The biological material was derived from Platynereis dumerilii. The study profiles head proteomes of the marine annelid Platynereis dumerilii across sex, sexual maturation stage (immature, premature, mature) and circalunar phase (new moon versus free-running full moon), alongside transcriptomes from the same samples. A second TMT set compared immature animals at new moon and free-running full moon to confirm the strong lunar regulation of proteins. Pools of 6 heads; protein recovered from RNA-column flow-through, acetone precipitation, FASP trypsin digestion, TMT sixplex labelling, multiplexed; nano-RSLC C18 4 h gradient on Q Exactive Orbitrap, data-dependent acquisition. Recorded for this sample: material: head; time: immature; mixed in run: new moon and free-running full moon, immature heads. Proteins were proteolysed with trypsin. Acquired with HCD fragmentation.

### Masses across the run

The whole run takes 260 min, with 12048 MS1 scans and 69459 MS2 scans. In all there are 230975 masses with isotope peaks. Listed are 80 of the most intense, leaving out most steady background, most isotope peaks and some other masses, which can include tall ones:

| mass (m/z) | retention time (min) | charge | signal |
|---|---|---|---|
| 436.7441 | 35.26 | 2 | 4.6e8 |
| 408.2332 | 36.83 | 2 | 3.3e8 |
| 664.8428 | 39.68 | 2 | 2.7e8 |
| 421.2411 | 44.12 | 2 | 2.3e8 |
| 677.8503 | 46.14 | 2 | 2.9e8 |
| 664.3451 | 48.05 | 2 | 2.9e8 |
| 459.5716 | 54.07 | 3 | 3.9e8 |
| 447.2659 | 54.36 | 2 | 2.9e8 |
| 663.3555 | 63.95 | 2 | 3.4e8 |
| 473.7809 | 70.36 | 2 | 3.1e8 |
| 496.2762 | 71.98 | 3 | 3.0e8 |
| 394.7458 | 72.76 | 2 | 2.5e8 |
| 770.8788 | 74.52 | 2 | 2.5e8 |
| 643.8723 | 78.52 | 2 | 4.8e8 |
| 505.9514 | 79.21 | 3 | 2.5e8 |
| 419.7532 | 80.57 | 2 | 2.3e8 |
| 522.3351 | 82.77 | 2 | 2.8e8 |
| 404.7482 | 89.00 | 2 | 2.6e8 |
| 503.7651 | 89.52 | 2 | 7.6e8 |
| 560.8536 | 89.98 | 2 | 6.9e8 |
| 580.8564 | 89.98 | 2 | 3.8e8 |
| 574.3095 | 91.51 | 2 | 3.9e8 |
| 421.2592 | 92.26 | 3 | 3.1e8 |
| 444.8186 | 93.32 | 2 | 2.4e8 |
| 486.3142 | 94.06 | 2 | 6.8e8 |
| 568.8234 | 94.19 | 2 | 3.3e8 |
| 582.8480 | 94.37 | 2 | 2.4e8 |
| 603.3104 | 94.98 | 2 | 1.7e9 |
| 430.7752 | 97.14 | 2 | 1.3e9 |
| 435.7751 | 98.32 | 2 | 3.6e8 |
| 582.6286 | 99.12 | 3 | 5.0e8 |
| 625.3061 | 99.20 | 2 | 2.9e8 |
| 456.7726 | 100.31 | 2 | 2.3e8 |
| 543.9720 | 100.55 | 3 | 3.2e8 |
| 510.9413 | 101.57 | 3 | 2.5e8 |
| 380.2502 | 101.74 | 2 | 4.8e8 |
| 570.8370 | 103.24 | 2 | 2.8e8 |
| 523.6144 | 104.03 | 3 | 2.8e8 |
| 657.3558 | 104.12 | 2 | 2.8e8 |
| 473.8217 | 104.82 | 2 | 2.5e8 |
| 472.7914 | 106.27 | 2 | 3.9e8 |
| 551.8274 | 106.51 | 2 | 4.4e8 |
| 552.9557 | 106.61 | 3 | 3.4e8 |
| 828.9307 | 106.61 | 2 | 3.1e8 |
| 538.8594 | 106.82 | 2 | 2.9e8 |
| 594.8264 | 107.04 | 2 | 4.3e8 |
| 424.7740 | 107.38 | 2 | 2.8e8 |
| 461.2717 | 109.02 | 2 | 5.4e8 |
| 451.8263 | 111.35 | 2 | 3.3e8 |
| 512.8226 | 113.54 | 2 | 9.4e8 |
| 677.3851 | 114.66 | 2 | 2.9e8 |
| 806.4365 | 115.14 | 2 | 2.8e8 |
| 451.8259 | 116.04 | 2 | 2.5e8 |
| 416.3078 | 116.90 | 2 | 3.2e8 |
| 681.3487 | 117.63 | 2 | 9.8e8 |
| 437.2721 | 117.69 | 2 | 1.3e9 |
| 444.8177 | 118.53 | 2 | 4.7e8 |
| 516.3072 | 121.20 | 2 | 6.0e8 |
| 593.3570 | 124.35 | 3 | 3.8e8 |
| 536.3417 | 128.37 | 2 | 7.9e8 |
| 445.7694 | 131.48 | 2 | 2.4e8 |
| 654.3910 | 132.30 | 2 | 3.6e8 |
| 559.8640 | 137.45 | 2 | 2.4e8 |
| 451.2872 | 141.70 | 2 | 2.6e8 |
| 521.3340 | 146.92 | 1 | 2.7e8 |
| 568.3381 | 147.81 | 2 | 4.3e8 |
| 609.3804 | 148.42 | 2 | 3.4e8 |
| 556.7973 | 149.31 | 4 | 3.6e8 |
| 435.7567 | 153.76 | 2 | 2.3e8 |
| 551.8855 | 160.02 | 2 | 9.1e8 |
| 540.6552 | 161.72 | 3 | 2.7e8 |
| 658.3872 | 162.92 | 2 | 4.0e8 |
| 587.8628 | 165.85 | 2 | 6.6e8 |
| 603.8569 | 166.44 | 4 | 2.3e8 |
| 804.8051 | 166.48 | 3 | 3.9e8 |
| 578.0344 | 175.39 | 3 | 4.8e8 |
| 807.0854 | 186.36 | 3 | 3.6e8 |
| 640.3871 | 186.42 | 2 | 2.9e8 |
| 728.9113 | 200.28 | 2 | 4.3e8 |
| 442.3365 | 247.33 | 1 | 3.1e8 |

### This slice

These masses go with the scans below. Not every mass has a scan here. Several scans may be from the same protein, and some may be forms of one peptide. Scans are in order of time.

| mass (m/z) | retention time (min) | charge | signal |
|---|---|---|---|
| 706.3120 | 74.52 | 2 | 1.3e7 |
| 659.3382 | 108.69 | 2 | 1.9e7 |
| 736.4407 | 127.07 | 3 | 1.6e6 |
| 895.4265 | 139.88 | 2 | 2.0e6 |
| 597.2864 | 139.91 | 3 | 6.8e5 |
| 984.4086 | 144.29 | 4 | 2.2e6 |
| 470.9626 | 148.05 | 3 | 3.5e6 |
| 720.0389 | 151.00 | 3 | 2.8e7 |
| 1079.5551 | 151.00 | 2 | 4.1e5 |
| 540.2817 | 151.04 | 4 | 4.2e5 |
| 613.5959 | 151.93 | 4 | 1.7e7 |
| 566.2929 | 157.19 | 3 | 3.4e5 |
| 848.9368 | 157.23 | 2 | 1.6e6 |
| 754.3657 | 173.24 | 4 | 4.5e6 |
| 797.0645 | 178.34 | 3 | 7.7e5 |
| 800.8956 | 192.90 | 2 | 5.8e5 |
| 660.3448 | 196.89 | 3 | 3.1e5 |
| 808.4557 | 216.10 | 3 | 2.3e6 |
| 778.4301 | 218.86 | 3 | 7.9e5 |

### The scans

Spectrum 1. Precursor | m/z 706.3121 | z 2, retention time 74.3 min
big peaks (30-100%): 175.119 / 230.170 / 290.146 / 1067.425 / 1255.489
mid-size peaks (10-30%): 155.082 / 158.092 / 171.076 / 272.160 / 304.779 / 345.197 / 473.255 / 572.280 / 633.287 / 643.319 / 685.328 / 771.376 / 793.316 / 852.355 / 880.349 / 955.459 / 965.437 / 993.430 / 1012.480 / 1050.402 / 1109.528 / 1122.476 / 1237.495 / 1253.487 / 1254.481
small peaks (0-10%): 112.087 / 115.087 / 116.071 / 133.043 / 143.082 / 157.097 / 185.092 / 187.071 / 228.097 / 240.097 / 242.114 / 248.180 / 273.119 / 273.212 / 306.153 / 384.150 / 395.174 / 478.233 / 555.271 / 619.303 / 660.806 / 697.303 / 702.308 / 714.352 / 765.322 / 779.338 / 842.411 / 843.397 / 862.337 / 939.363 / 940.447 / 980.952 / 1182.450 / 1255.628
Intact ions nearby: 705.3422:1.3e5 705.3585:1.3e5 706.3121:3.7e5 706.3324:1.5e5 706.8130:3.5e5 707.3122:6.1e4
Interpretation: [TMT6plex]-DQC[Carbamidomethyl]C[Carbamidomethyl]SIEDR
Posterior probability: 99%
Other contenders: none in contention
Source protein: Extracellular globin (A0A7T8CLZ0, Platynereis dumerilii)
Fragment annotation: 112.087 = immonium R-NH3; 133.043 = immonium C(cam); 158.092 = y1-NH3; 175.119 = y1; 230.170 = tag ion; 273.119 = y2-NH3; 290.146 = y2; 345.197 = b1; 473.255 = b2; 619.303 = y5; 633.287 = b3; 697.303 = precursor-H2O++; 765.322 = a4; 779.338 = y6; 793.316 = b4; 852.355 = a5; 862.337 = b5-H2O; 880.349 = b5; 939.363 = y7; 965.437 = a6; 993.430 = b6; 1050.402 = y8-NH3; 1067.425 = y8; 1122.476 = b7; 1237.495 = b8

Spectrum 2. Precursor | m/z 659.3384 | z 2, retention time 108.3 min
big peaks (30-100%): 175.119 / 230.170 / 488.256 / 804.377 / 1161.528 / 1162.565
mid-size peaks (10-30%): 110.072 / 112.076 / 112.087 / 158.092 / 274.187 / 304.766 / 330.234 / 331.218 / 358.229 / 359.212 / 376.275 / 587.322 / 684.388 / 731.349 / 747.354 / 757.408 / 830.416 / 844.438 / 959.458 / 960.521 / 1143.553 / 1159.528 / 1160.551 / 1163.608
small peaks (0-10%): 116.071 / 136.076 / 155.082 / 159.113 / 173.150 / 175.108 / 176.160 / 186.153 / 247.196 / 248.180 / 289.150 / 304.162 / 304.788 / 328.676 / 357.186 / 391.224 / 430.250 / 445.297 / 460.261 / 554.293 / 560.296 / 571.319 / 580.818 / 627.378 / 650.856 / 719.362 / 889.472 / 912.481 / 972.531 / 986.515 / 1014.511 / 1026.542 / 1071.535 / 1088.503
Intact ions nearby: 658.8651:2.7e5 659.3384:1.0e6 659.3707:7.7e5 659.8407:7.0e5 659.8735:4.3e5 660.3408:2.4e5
Interpretation: [TMT6plex]-EEVC[Carbamidomethyl]GPLER
Posterior probability: 99%
Other contenders: none in contention
Source protein: Extracellular globin (A0A7T8CLZ2, Platynereis dumerilii)
Fragment annotation: 112.087 = immonium R-NH3; 158.092 = y1-NH3; 175.119 = y1; 230.170 = tag ion; 304.162 = y2; 331.218 = a1; 359.212 = b1; 460.261 = a2; 488.256 = b2; 554.293 = y5-NH3; 571.319 = y5; 587.322 = b3; 719.362 = a4; 731.349 = y6; 747.354 = b4; 804.377 = b5; 830.416 = y7; 959.458 = y8; 986.515 = a7; 1014.511 = b7; 1143.553 = b8

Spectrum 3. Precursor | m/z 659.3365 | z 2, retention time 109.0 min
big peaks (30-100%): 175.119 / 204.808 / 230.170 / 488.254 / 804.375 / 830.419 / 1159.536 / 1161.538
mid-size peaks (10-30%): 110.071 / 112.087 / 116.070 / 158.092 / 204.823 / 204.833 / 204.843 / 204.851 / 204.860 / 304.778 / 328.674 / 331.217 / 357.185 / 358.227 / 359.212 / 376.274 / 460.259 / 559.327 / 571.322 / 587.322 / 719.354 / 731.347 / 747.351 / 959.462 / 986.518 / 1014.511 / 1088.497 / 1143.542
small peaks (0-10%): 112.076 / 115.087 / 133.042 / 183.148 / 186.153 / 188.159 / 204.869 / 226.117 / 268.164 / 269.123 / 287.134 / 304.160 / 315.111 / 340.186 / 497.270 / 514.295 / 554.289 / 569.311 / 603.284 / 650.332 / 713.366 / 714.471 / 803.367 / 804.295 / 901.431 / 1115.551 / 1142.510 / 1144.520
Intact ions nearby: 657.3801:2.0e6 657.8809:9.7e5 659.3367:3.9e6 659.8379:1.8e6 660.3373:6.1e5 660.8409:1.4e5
The same precursor as scan 2. Shared peaks include that scan's b7, b8, y1, y2, y5, y6, y7 and y8.
Interpretation: [TMT6plex]-EEVC[Carbamidomethyl]GPLER
Posterior probability: 99%
Other contenders: none in contention
Source protein: Extracellular globin (A0A7T8CLZ2, Platynereis dumerilii)
Fragment annotation: 112.087 = immonium R-NH3; 133.042 = immonium C(cam); 158.092 = y1-NH3; 175.119 = y1; 230.170 = tag ion; 268.164 = int. GPL; 287.134 = y2-NH3; 304.160 = y2; 315.111 = int. C[Carbamidomethyl]GP; 331.217 = a1; 340.186 = int. PLE; 359.212 = b1; 460.259 = a2; 488.254 = b2; 497.270 = y4-NH3; 514.295 = y4; 554.289 = y5-NH3; 559.327 = a3; 569.311 = b3-H2O; 571.322 = y5; 587.322 = b3; 650.332 = precursor-H2O++; 719.354 = a4; 731.347 = y6; 747.351 = b4; 804.375 = b5; 830.419 = y7; 901.431 = b6; 959.462 = y8; 986.518 = a7; 1014.511 = b7; 1115.551 = a8; 1143.542 = b8

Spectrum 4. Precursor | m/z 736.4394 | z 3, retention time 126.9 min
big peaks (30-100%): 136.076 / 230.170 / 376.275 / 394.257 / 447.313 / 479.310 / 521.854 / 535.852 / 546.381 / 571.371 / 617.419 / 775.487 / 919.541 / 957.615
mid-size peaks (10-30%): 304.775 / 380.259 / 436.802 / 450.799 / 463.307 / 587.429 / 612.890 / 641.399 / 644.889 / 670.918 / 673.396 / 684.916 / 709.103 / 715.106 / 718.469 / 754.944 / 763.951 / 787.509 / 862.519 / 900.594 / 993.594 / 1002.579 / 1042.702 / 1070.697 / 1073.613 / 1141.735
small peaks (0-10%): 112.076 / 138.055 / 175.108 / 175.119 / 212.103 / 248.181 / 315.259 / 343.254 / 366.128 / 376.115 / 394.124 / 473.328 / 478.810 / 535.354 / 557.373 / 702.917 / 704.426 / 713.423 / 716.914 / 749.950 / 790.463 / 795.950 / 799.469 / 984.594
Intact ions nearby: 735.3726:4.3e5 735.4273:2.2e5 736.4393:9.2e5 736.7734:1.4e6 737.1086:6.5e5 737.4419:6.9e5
Interpretation: none found

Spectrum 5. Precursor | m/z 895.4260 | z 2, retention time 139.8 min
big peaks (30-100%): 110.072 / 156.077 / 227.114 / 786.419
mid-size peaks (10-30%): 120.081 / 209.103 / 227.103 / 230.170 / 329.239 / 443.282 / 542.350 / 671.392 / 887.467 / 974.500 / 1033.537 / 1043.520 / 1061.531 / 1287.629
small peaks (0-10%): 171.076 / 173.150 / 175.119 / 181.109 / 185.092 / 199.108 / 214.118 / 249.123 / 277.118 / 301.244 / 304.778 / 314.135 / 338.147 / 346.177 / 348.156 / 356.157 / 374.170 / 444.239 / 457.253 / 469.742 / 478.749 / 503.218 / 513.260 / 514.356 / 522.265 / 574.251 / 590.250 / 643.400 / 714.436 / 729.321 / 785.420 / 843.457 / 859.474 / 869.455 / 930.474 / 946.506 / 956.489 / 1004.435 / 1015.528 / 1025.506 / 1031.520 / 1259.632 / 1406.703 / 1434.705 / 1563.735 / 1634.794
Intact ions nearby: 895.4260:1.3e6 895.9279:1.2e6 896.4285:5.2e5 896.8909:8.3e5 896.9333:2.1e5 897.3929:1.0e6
Interpretation: [TMT6plex]-VNVEDTSSPEFEAH
Posterior probability: 99%
Other contenders: none in contention
Source protein: Extracellular globin (A0A7T8CLZ0, Platynereis dumerilii)
Fragment annotation: 110.072 = immonium H; 120.081 = immonium F; 156.077 = y1; 185.092 = int. SP; 199.108 = int. PE-CO; 209.103 = y2-H2O; 214.118 = int. NV; 227.103 = int. PE; 227.114 = y2; 230.170 = tag ion; 249.123 = int. EF-CO; 277.118 = int. EF; 301.244 = a1; 314.135 = int. SPE; 329.239 = b1; 338.147 = y3-H2O; 348.156 = int. FEA; 356.157 = y3; 374.170 = int. PEF; 443.282 = b2; 514.356 = a3; 542.350 = b3; 574.251 = int. PEFEA; 643.400 = a4; 671.392 = b4; 729.321 = y6; 786.419 = b5; 859.474 = a6; 869.455 = b6-H2O; 887.467 = b6; 946.506 = a7; 956.489 = b7-H2O; 974.500 = b7; 1004.435 = y9; 1033.537 = a8; 1043.520 = b8-H2O; 1061.531 = b8; 1259.632 = a10; 1287.629 = b10; 1406.703 = a11; 1434.705 = b11; 1563.735 = b12

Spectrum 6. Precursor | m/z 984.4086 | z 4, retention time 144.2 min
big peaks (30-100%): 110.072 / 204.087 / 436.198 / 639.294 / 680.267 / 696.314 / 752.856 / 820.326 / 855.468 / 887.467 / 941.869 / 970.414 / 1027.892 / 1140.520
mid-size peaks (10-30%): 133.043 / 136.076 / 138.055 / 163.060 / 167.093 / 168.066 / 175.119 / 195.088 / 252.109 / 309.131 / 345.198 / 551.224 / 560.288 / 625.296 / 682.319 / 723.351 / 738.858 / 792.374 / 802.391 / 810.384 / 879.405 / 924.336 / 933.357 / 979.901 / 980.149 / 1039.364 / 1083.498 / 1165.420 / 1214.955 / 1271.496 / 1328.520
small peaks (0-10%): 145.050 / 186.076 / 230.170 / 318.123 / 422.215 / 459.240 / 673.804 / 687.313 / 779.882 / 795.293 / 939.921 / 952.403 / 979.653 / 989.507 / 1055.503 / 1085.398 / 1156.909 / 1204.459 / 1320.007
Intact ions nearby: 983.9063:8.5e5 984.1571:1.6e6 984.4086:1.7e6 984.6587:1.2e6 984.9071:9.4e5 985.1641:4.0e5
Interpretation: [TMT6plex]-DNTYSC[Carbamidomethyl]IGHNLVC[Carbamidomethyl]DGDQDC[Carbamidomethyl]LNGRDEDEDTC[Carbamidomethyl]R isolated at M+2
Posterior probability: 99%
Other contenders: none in contention
Source protein: Giant globin linker protein (L1, A0A7U1GJS9, Platynereis dumerilii)
Fragment annotation: 110.072 = immonium H; 133.043 = immonium C(cam); 136.076 = immonium Y; 167.093 = int. GH-CO; 175.119 = y1; 195.088 = int. GH; 230.170 = tag ion; 252.109 = int. HN; 309.131 = int. GHN; 318.123 = y2-NH3; 345.198 = b1; 422.215 = int. IGHN; 436.198 = y3; 459.240 = b2; 551.224 = y4; 560.288 = b3; 639.294 = b9++; 680.267 = y5; 687.313 = b10-H2O++; 696.314 = b10++; 723.351 = b4; 752.856 = b11++; 792.374 = b5-H2O; 795.293 = y6; 802.391 = b12++; 810.384 = b5; 820.326 = y13++; 924.336 = y7; 933.357 = y15-NH3++; 939.921 = b14++; 941.869 = y15++; 952.403 = b6-H2O; 970.414 = b6; 979.653 = precursor-NH3++++; 979.901 = precursor-NH3++++ 13C; 980.149 = precursor-NH3++++ 13C2; 1027.892 = y17++; 1039.364 = y8; 1055.503 = a7; 1083.498 = b7; 1085.398 = y18++; 1140.520 = b8; 1156.909 = y19-NH3++; 1165.420 = y19++; 1214.955 = y20++; 1271.496 = y21++; 1320.007 = y22-NH3++; 1328.520 = y22++

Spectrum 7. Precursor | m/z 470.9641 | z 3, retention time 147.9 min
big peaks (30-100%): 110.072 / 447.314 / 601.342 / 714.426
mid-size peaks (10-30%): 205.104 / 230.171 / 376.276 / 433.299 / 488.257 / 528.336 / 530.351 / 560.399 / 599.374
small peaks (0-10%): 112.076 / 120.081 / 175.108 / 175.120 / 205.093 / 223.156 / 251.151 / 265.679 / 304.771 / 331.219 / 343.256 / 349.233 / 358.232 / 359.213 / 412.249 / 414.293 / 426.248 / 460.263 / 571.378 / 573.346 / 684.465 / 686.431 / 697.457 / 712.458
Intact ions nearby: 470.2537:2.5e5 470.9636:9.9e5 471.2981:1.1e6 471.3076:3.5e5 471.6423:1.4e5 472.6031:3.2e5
Interpretation: [TMT6plex]-EELLHLAK[TMT6plex]
Posterior probability: 99%
Other contenders: none in contention
Source protein: Extracellular globin (A0A7T8CMB9, Platynereis dumerilii)
Fragment annotation: 110.072 = immonium H; 223.156 = int. LH-CO; 230.171 = tag ion; 251.151 = int. LH; 331.219 = a1; 349.233 = y4++; 359.213 = b1; 376.276 = y1; 426.248 = b5++; 447.314 = y2; 460.263 = a2; 488.257 = b2; 560.399 = y3; 573.346 = a3; 601.342 = b3; 686.431 = a4; 697.457 = y4; 714.426 = b4

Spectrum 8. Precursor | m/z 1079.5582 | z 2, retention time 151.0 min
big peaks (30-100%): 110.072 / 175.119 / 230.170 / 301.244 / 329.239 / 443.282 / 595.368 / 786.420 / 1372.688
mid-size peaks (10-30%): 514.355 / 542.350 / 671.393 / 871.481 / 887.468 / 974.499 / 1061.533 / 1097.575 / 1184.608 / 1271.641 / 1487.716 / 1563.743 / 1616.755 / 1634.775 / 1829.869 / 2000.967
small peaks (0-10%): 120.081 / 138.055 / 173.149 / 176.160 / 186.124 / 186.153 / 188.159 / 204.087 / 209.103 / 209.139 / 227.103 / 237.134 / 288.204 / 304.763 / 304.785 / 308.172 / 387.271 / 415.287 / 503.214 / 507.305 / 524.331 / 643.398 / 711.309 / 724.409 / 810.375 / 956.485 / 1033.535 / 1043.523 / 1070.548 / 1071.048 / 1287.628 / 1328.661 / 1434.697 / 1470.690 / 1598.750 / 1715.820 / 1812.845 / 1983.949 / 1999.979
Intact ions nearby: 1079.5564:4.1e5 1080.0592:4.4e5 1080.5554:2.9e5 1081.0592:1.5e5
Relative to scan 5, the neutral mass is about 368.26 Da heavier. Shared peaks include that scan's b4, b5, b6, b7, b8, b10, b11 and b12. Shifted by that mass: that scan's y1 to 524.331 (y4 here), y2 to 595.368 (y5 here), y3 to 724.409 (y6 here), y6 to 1097.575 (y9 here), y9 to 1372.688 (y12 here).
Interpretation: [TMT6plex]-VNVEDTSSPEFEAHVLR
Posterior probability: 99%
Other contenders: none in contention
Source protein: Extracellular globin (A0A7T8CLZ0, Platynereis dumerilii)
Fragment annotation: 110.072 = immonium H; 120.081 = immonium F; 175.119 = y1; 209.103 = int. AH; 209.139 = int. HV-CO; 227.103 = int. PE; 230.170 = tag ion; 237.134 = int. HV; 288.204 = y2; 301.244 = a1; 308.172 = int. AHV; 329.239 = b1; 387.271 = y3; 415.287 = a2; 443.282 = b2; 503.214 = int. PEFE; 507.305 = y4-NH3; 514.355 = a3; 524.331 = y4; 542.350 = b3; 595.368 = y5; 643.398 = a4; 671.393 = b4; 711.309 = int. PEFEAH; 724.409 = y6; 786.420 = b5; 871.481 = y7; 887.468 = b6; 956.485 = b7-H2O; 974.499 = b7; 1033.535 = a8; 1043.523 = b8-H2O; 1061.533 = b8; 1070.548 = precursor-H2O++; 1071.048 = precursor-NH3++; 1097.575 = y9; 1184.608 = y10; 1271.641 = y11; 1287.628 = b10; 1372.688 = y12; 1434.697 = b11; 1470.690 = y13-NH3; 1487.716 = y13; 1563.743 = b12; 1598.750 = y14-H2O; 1616.755 = y14; 1634.775 = b13; 1715.820 = y15; 1812.845 = y16-NH3; 1829.869 = y16

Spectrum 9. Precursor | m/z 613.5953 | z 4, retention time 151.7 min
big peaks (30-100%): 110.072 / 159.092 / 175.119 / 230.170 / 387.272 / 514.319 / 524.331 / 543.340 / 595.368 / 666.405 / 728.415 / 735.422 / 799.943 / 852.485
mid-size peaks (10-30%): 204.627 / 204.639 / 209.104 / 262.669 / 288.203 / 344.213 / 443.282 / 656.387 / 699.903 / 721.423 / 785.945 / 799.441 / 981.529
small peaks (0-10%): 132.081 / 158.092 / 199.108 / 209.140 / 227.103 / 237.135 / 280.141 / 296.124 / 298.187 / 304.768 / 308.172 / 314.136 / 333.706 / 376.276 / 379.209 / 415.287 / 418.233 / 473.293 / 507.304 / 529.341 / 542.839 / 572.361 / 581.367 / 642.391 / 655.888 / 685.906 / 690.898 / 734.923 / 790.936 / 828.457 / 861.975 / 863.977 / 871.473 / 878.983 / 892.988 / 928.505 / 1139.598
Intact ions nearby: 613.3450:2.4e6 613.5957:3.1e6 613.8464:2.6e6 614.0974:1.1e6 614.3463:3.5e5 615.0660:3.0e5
Interpretation: [TMT6plex]-NVAVDK[TMT6plex]PESAEWAAHVIR isolated at M+1
Posterior probability: 99%
Other contenders: none in contention
Source protein: Extracellular globin (A0A7T8CMB9, Platynereis dumerilii)
Fragment annotation: 110.072 = immonium H; 158.092 = y1-NH3; 159.092 = immonium W; 175.119 = y1; 199.108 = int. PE-CO; 209.104 = int. AH; 209.140 = int. HV-CO; 227.103 = int. PE; 230.170 = tag ion; 237.135 = int. HV; 262.669 = y4++; 280.141 = int. AAH; 288.203 = y2; 296.124 = int. PES-H2O; 298.187 = y5++; 308.172 = int. AHV; 314.136 = int. PES; 333.706 = y6++; 344.213 = b1; 379.209 = int. AAHV; 387.272 = y3; 415.287 = a2; 418.233 = y7-NH3++; 443.282 = b2; 473.293 = int. DK[TMT6plex]; 507.304 = y4-NH3; 514.319 = b3; 524.331 = y4; 543.340 = b6++; 572.361 = int. VDK[TMT6plex]; 595.368 = y5; 656.387 = b8++; 666.405 = y6; 690.898 = b9-H2O++; 699.903 = b9++; 728.415 = b5; 735.422 = b10++; 790.936 = b11-H2O++; 799.943 = b11++; 852.485 = y7; 861.975 = y13++; 892.988 = b12++; 928.505 = b13++; 981.529 = y8; 1139.598 = y10

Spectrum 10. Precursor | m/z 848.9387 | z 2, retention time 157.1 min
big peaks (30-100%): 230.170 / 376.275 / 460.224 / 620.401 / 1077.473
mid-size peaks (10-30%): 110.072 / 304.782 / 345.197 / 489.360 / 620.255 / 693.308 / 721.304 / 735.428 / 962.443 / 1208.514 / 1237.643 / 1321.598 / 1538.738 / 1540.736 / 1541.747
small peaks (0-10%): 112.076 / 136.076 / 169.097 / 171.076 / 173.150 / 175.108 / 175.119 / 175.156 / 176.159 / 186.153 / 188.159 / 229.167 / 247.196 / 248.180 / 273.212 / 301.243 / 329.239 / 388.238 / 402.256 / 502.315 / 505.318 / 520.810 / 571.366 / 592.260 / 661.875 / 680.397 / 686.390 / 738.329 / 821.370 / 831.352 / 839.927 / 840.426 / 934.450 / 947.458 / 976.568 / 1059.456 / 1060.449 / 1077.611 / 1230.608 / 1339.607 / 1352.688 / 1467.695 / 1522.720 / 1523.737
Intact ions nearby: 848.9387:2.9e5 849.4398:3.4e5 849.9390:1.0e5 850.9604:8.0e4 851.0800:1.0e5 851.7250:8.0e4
Interpretation: [TMT6plex]-DDC[Carbamidomethyl]TQLDMIK[TMT6plex]
Posterior probability: 99%
Other contenders: none in contention
Source protein: Extracellular globin (A0A7T8CLZ9, Platynereis dumerilii)
Fragment annotation: 230.170 = tag ion; 345.197 = b1; 376.275 = y1; 460.224 = b2; 489.360 = y2; 592.260 = a3; 620.255 = b3; 620.401 = y3; 693.308 = a4; 721.304 = b4; 735.428 = y4; 831.352 = b5-H2O; 839.927 = precursor-H2O++; 840.426 = precursor-NH3++; 934.450 = a6; 962.443 = b6; 976.568 = y6; 1059.456 = b7-H2O; 1060.449 = b7-NH3; 1077.473 = b7; 1077.611 = y7; 1208.514 = b8; 1237.643 = y8; 1321.598 = b9; 1352.688 = y9

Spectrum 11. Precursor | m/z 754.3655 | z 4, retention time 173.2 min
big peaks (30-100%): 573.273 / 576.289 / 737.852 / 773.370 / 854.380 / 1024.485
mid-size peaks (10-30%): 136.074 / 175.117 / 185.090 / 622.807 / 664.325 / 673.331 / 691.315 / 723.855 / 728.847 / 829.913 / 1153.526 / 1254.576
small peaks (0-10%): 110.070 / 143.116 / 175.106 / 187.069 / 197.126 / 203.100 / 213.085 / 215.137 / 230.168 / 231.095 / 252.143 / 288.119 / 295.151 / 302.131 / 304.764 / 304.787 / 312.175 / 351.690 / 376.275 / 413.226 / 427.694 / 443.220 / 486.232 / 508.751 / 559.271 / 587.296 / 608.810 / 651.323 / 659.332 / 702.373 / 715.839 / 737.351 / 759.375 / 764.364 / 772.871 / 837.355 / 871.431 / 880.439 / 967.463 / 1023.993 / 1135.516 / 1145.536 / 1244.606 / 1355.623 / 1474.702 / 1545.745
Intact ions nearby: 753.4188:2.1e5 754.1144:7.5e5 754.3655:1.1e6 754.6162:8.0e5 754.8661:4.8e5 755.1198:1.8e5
Interpretation: [TMT6plex]-SRNDQGEEVTEALTTEGIYDYTHR isolated at M+1
Posterior probability: 99%
Other contenders: none in contention
Source protein: Giant globin linker protein (L1, A0A7U1GJS9, Platynereis dumerilii)
Fragment annotation: 110.070 = immonium H; 136.074 = immonium Y; 175.117 = y1; 288.119 = int. TEG; 295.151 = y2-NH3; 312.175 = y2; 351.690 = b4++; 413.226 = y3; 427.694 = y6++; 508.751 = b7++; 573.273 = b8++; 576.289 = y4; 622.807 = b9++; 664.325 = b10-H2O++; 673.331 = b10++; 691.315 = y5; 702.373 = b4; 728.847 = b11-H2O++; 737.852 = b11++; 764.364 = b12-H2O++; 773.370 = b12++; 829.913 = b13++; 837.355 = y6-NH3; 854.380 = y6; 871.431 = b14-H2O++; 880.439 = b14++; 967.463 = y7; 1023.993 = b17++; 1024.485 = y8; 1135.516 = y9-H2O; 1145.536 = b8; 1153.526 = y9; 1244.606 = b9; 1254.576 = y10; 1355.623 = y11; 1474.702 = b11; 1545.745 = b12

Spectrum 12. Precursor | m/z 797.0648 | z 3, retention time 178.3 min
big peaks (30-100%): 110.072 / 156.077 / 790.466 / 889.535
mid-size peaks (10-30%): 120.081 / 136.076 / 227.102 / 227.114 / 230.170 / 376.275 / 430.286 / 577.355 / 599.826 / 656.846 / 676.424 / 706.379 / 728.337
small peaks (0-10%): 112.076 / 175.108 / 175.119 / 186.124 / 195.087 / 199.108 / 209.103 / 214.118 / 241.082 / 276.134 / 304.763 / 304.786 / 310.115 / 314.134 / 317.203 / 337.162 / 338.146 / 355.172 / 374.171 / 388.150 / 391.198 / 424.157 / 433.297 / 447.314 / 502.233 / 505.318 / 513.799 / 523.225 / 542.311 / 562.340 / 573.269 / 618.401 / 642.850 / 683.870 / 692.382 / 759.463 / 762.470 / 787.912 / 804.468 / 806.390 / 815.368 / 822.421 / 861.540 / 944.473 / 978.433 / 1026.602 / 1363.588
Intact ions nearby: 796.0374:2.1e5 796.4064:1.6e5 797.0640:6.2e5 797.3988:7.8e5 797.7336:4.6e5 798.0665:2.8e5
Interpretation: [TMT6plex]-SLFVNVHGDNVYSPEFQAH
Posterior probability: 99%
Other contenders: none in contention
Source protein: Extracellular globin (A0A7T8CLZ9, Platynereis dumerilii)
Fragment annotation: 110.072 = immonium H; 120.081 = immonium F; 136.076 = immonium Y; 156.077 = y1; 186.124 = int. VN-CO; 195.087 = int. HG; 199.108 = int. PE-CO; 209.103 = y2-H2O; 214.118 = int. VN; 227.102 = int. PE; 227.114 = y2; 230.170 = tag ion; 276.134 = int. FQ; 310.115 = int. HGD; 314.134 = int. SPE; 317.203 = b1; 337.162 = y3-H2O; 338.146 = y3-NH3; 355.172 = y3; 374.171 = int. PEF; 424.157 = int. HGDN; 430.286 = b2; 502.233 = int. PEFQ; 513.799 = b7++; 542.311 = b8++; 573.269 = int. PEFQA; 577.355 = b3; 599.826 = b9++; 656.846 = b10++; 676.424 = b4; 706.379 = b11++; 728.337 = y6; 762.470 = a5; 787.912 = b12++; 790.466 = b5; 815.368 = y7; 822.421 = b13-H2O++; 861.540 = a6; 889.535 = b6; 944.473 = b15++; 978.433 = y8; 1026.602 = b7; 1363.588 = y12

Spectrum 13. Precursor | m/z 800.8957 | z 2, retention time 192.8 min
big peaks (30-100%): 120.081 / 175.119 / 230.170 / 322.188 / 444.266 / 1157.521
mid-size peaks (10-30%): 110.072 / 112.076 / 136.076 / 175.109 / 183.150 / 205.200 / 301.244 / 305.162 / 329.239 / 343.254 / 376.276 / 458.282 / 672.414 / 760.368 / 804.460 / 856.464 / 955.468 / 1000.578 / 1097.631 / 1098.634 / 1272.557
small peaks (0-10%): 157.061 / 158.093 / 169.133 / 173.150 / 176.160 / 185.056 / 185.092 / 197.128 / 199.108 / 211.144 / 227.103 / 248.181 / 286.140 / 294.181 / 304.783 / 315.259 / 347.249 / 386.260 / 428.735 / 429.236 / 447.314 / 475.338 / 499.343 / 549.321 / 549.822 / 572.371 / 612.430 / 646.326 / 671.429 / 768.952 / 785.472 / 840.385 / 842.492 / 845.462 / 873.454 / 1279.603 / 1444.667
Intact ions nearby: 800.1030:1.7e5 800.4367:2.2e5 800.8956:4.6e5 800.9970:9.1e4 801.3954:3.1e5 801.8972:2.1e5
Interpretation: [TMT6plex]-VN[Deamidated]SDNIFSGDFR
Posterior probability: 99%
Other contenders: none in contention
Source protein: Extracellular globin (A0A7T8CLZ2, Platynereis dumerilii)
Fragment annotation: 120.081 = immonium F; 158.093 = y1-NH3; 175.119 = y1; 230.170 = tag ion; 301.244 = a1; 305.162 = y2-NH3; 322.188 = y2; 329.239 = b1; 444.266 = b2; 646.326 = b4; 760.368 = b5; 845.462 = a6; 873.454 = b6; 955.468 = y8; 1157.521 = y10; 1272.557 = y11; 1279.603 = b10

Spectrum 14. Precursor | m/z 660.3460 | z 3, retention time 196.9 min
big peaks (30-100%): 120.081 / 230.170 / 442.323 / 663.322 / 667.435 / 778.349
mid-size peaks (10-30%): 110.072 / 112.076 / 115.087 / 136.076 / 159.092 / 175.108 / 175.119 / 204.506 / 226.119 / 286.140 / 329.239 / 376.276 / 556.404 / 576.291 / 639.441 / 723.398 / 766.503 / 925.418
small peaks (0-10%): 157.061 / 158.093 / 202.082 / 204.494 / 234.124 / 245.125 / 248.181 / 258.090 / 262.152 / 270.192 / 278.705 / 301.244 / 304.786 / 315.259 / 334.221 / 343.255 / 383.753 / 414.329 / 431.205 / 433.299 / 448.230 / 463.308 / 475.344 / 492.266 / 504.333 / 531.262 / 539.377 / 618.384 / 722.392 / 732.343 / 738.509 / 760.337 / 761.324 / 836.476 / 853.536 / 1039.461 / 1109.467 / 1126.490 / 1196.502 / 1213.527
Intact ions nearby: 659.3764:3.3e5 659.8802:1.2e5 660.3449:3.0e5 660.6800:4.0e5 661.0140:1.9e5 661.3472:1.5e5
Interpretation: [TMT6plex]-VLPQVSSNFN[Deamidated]SGAWSR
Posterior probability: 99%
Other contenders: none in contention
Source protein: Extracellular globin (A0A7T8CMB9, Platynereis dumerilii)
Fragment annotation: 120.081 = immonium F; 158.093 = y1-NH3; 159.092 = immonium W; 175.119 = y1; 202.082 = int. SN; 226.119 = int. PQ; 230.170 = tag ion; 245.125 = y2-NH3; 262.152 = y2; 301.244 = a1; 329.239 = b1; 414.329 = a2; 431.205 = y3-NH3; 442.323 = b2; 448.230 = y3; 539.377 = b3; 576.291 = y5; 639.441 = a4; 663.322 = y6; 667.435 = b4; 738.509 = a5; 760.337 = y7-H2O; 761.324 = y7-NH3; 766.503 = b5; 778.349 = y7; 853.536 = b6; 925.418 = y8; 1039.461 = y9; 1109.467 = y10-NH3; 1126.490 = y10; 1196.502 = y11-NH3; 1213.527 = y11

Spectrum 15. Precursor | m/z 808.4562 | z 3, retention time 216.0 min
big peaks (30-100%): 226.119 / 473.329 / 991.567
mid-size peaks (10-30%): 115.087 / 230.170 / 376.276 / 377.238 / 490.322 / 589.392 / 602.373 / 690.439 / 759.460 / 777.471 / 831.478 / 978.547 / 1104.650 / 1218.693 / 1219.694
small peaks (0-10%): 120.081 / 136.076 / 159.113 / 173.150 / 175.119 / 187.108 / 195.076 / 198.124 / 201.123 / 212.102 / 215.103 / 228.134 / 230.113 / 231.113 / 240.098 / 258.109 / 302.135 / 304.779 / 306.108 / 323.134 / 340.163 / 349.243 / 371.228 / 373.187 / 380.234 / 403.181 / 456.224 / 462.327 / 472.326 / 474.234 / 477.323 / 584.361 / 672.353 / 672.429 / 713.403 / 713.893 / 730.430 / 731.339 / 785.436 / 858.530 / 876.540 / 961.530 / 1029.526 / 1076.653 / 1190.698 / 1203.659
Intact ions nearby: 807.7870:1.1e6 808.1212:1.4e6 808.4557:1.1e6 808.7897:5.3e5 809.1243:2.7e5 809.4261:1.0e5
Interpretation: [TMT6plex]-FIVTSVDINPQFTQEPK[TMT6plex] isolated at M+2
Posterior probability: 99%
Other contenders: none in contention
Source protein: Giant globin linker protein (L1, A0A7U1GJS9, Platynereis dumerilii)
Fragment annotation: 120.081 = immonium F; 159.113 = int. SV-CO; 187.108 = int. SV; 198.124 = int. PQ-CO; 201.123 = int. VT; 212.102 = int. NP; 215.103 = int. VD; 226.119 = int. PQ; 228.134 = int. IN; 230.113 = int. TQ; 230.170 = tag ion; 240.098 = int. QE-H2O; 258.109 = int. QE; 302.135 = int. SVD; 340.163 = int. NPQ; 349.243 = a1; 373.187 = int. PQF; 376.276 = y1; 377.238 = b1; 403.181 = int. TSVD; 462.327 = a2; 473.329 = y2; 474.234 = int. PQFT; 490.322 = b2; 584.361 = y3-H2O; 589.392 = b3; 602.373 = y3; 672.429 = b4-H2O; 690.439 = b4; 713.403 = y4-NH3; 730.430 = y4; 731.339 = int. PQFTQE; 759.460 = b5-H2O; 777.471 = b5; 831.478 = y5; 858.530 = b6-H2O; 876.540 = b6; 978.547 = y6; 991.567 = b7; 1076.653 = a8; 1104.650 = b8; 1190.698 = a9; 1203.659 = y8; 1218.693 = b9; 1219.694 = b9 13C

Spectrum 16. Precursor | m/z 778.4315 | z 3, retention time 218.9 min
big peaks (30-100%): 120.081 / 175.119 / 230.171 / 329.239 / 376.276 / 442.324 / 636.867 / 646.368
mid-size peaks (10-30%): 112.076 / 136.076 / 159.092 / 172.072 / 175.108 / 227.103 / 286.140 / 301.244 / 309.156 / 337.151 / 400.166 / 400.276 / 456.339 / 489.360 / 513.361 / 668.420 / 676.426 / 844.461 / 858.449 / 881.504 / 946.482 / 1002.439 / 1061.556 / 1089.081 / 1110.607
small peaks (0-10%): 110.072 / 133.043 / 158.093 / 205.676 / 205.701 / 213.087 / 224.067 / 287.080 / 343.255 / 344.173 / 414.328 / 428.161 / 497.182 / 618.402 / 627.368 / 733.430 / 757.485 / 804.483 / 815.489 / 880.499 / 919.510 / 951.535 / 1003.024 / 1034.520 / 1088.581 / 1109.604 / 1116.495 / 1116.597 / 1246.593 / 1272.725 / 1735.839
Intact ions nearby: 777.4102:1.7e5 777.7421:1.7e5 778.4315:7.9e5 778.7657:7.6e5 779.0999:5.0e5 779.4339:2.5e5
Interpretation: [TMT6plex]-VLPEFMDGK[TMT6plex]PDITAWR
Posterior probability: 99%
Other contenders: none in contention
Source protein: Extracellular globin (A0A7T8CLZ2, Platynereis dumerilii)
Fragment annotation: 120.081 = immonium F; 158.093 = y1-NH3; 159.092 = immonium W; 175.119 = y1; 213.087 = int. PD; 227.103 = int. PE; 230.171 = tag ion; 301.244 = a1; 329.239 = b1; 344.173 = y2-NH3; 414.328 = a2; 442.324 = b2; 627.368 = int. DGK[TMT6plex]P; 636.867 = y9++; 646.368 = y5; 668.420 = b4; 815.489 = b5; 844.461 = b11++; 858.449 = y7; 946.482 = y14++; 951.535 = b13++; 1003.024 = y15++; 1061.556 = b7; 1272.725 = y9

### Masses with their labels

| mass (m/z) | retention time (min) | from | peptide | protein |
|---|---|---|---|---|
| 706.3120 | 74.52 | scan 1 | [TMT6plex]-DQC[Carbamidomethyl]C[Carbamidomethyl]SIEDR | Extracellular globin (A0A7T8CLZ0) |
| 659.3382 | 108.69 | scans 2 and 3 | [TMT6plex]-EEVC[Carbamidomethyl]GPLER | Extracellular globin (A0A7T8CLZ2) |
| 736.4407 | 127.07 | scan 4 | no label | - |
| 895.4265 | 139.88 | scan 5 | [TMT6plex]-VNVEDTSSPEFEAH | Extracellular globin (A0A7T8CLZ0) |
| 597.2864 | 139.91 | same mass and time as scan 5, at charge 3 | [TMT6plex]-VNVEDTSSPEFEAH | Extracellular globin (A0A7T8CLZ0) |
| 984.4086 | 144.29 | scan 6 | [TMT6plex]-DNTYSC[Carbamidomethyl]IGHNLVC[Carbamidomethyl]DGDQDC[Carbamidomethyl]LNGRDEDEDTC[Carbamidomethyl]R isolated at M+2 | Giant globin linker protein (A0A7U1GJS9) |
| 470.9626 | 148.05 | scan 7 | [TMT6plex]-EELLHLAK[TMT6plex] | Extracellular globin (A0A7T8CMB9) |
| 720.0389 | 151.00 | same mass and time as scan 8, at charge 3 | [TMT6plex]-VNVEDTSSPEFEAHVLR | Extracellular globin (A0A7T8CLZ0) |
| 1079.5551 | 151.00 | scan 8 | [TMT6plex]-VNVEDTSSPEFEAHVLR | Extracellular globin (A0A7T8CLZ0) |
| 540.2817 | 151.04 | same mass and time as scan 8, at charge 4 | [TMT6plex]-VNVEDTSSPEFEAHVLR | Extracellular globin (A0A7T8CLZ0) |
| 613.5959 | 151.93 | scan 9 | [TMT6plex]-NVAVDK[TMT6plex]PESAEWAAHVIR isolated at M+1 | Extracellular globin (A0A7T8CMB9) |
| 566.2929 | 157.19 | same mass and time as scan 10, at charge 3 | [TMT6plex]-DDC[Carbamidomethyl]TQLDMIK[TMT6plex] | Extracellular globin (A0A7T8CLZ9) |
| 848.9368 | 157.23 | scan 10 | [TMT6plex]-DDC[Carbamidomethyl]TQLDMIK[TMT6plex] | Extracellular globin (A0A7T8CLZ9) |
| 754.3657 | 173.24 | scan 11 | [TMT6plex]-SRNDQGEEVTEALTTEGIYDYTHR isolated at M+1 | Giant globin linker protein (A0A7U1GJS9) |
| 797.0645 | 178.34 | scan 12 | [TMT6plex]-SLFVNVHGDNVYSPEFQAH | Extracellular globin (A0A7T8CLZ9) |
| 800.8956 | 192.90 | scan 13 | [TMT6plex]-VN[Deamidated]SDNIFSGDFR | Extracellular globin (A0A7T8CLZ2) |
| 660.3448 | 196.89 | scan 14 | [TMT6plex]-VLPQVSSNFN[Deamidated]SGAWSR | Extracellular globin (A0A7T8CMB9) |
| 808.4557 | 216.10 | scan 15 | [TMT6plex]-FIVTSVDINPQFTQEPK[TMT6plex] isolated at M+2 | Giant globin linker protein (A0A7U1GJS9) |
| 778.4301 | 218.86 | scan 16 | [TMT6plex]-VLPEFMDGK[TMT6plex]PDITAWR | Extracellular globin (A0A7T8CLZ2) |

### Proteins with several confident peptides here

- Scans 1, 5 and 8: 3 peptides of Extracellular globin (A0A7T8CLZ0, Platynereis dumerilii). These scans cover residues 17-25 and 69-85 of its 166 residues.
- Scans 2, 3, 13 and 16: 3 peptides of Extracellular globin (A0A7T8CLZ2, Platynereis dumerilii). These scans cover residues 22-30, 72-83 and 137-152 of its 164 residues.
- Scans 6, 11 and 15: 3 peptides of Giant globin linker protein (L1, A0A7U1GJS9, Platynereis dumerilii). These scans cover residues 114-144, 173-189 and 198-221 of its 269 residues.
- Scans 7, 9 and 14: 3 peptides of Extracellular globin (A0A7T8CMB9, Platynereis dumerilii). These scans cover residues 68-85, 105-112 and 135-150 of its 164 residues.
- Scans 10 and 12: 2 peptides of Extracellular globin (A0A7T8CLZ9, Platynereis dumerilii). These scans cover residues 19-28 and 62-80 of its 158 residues.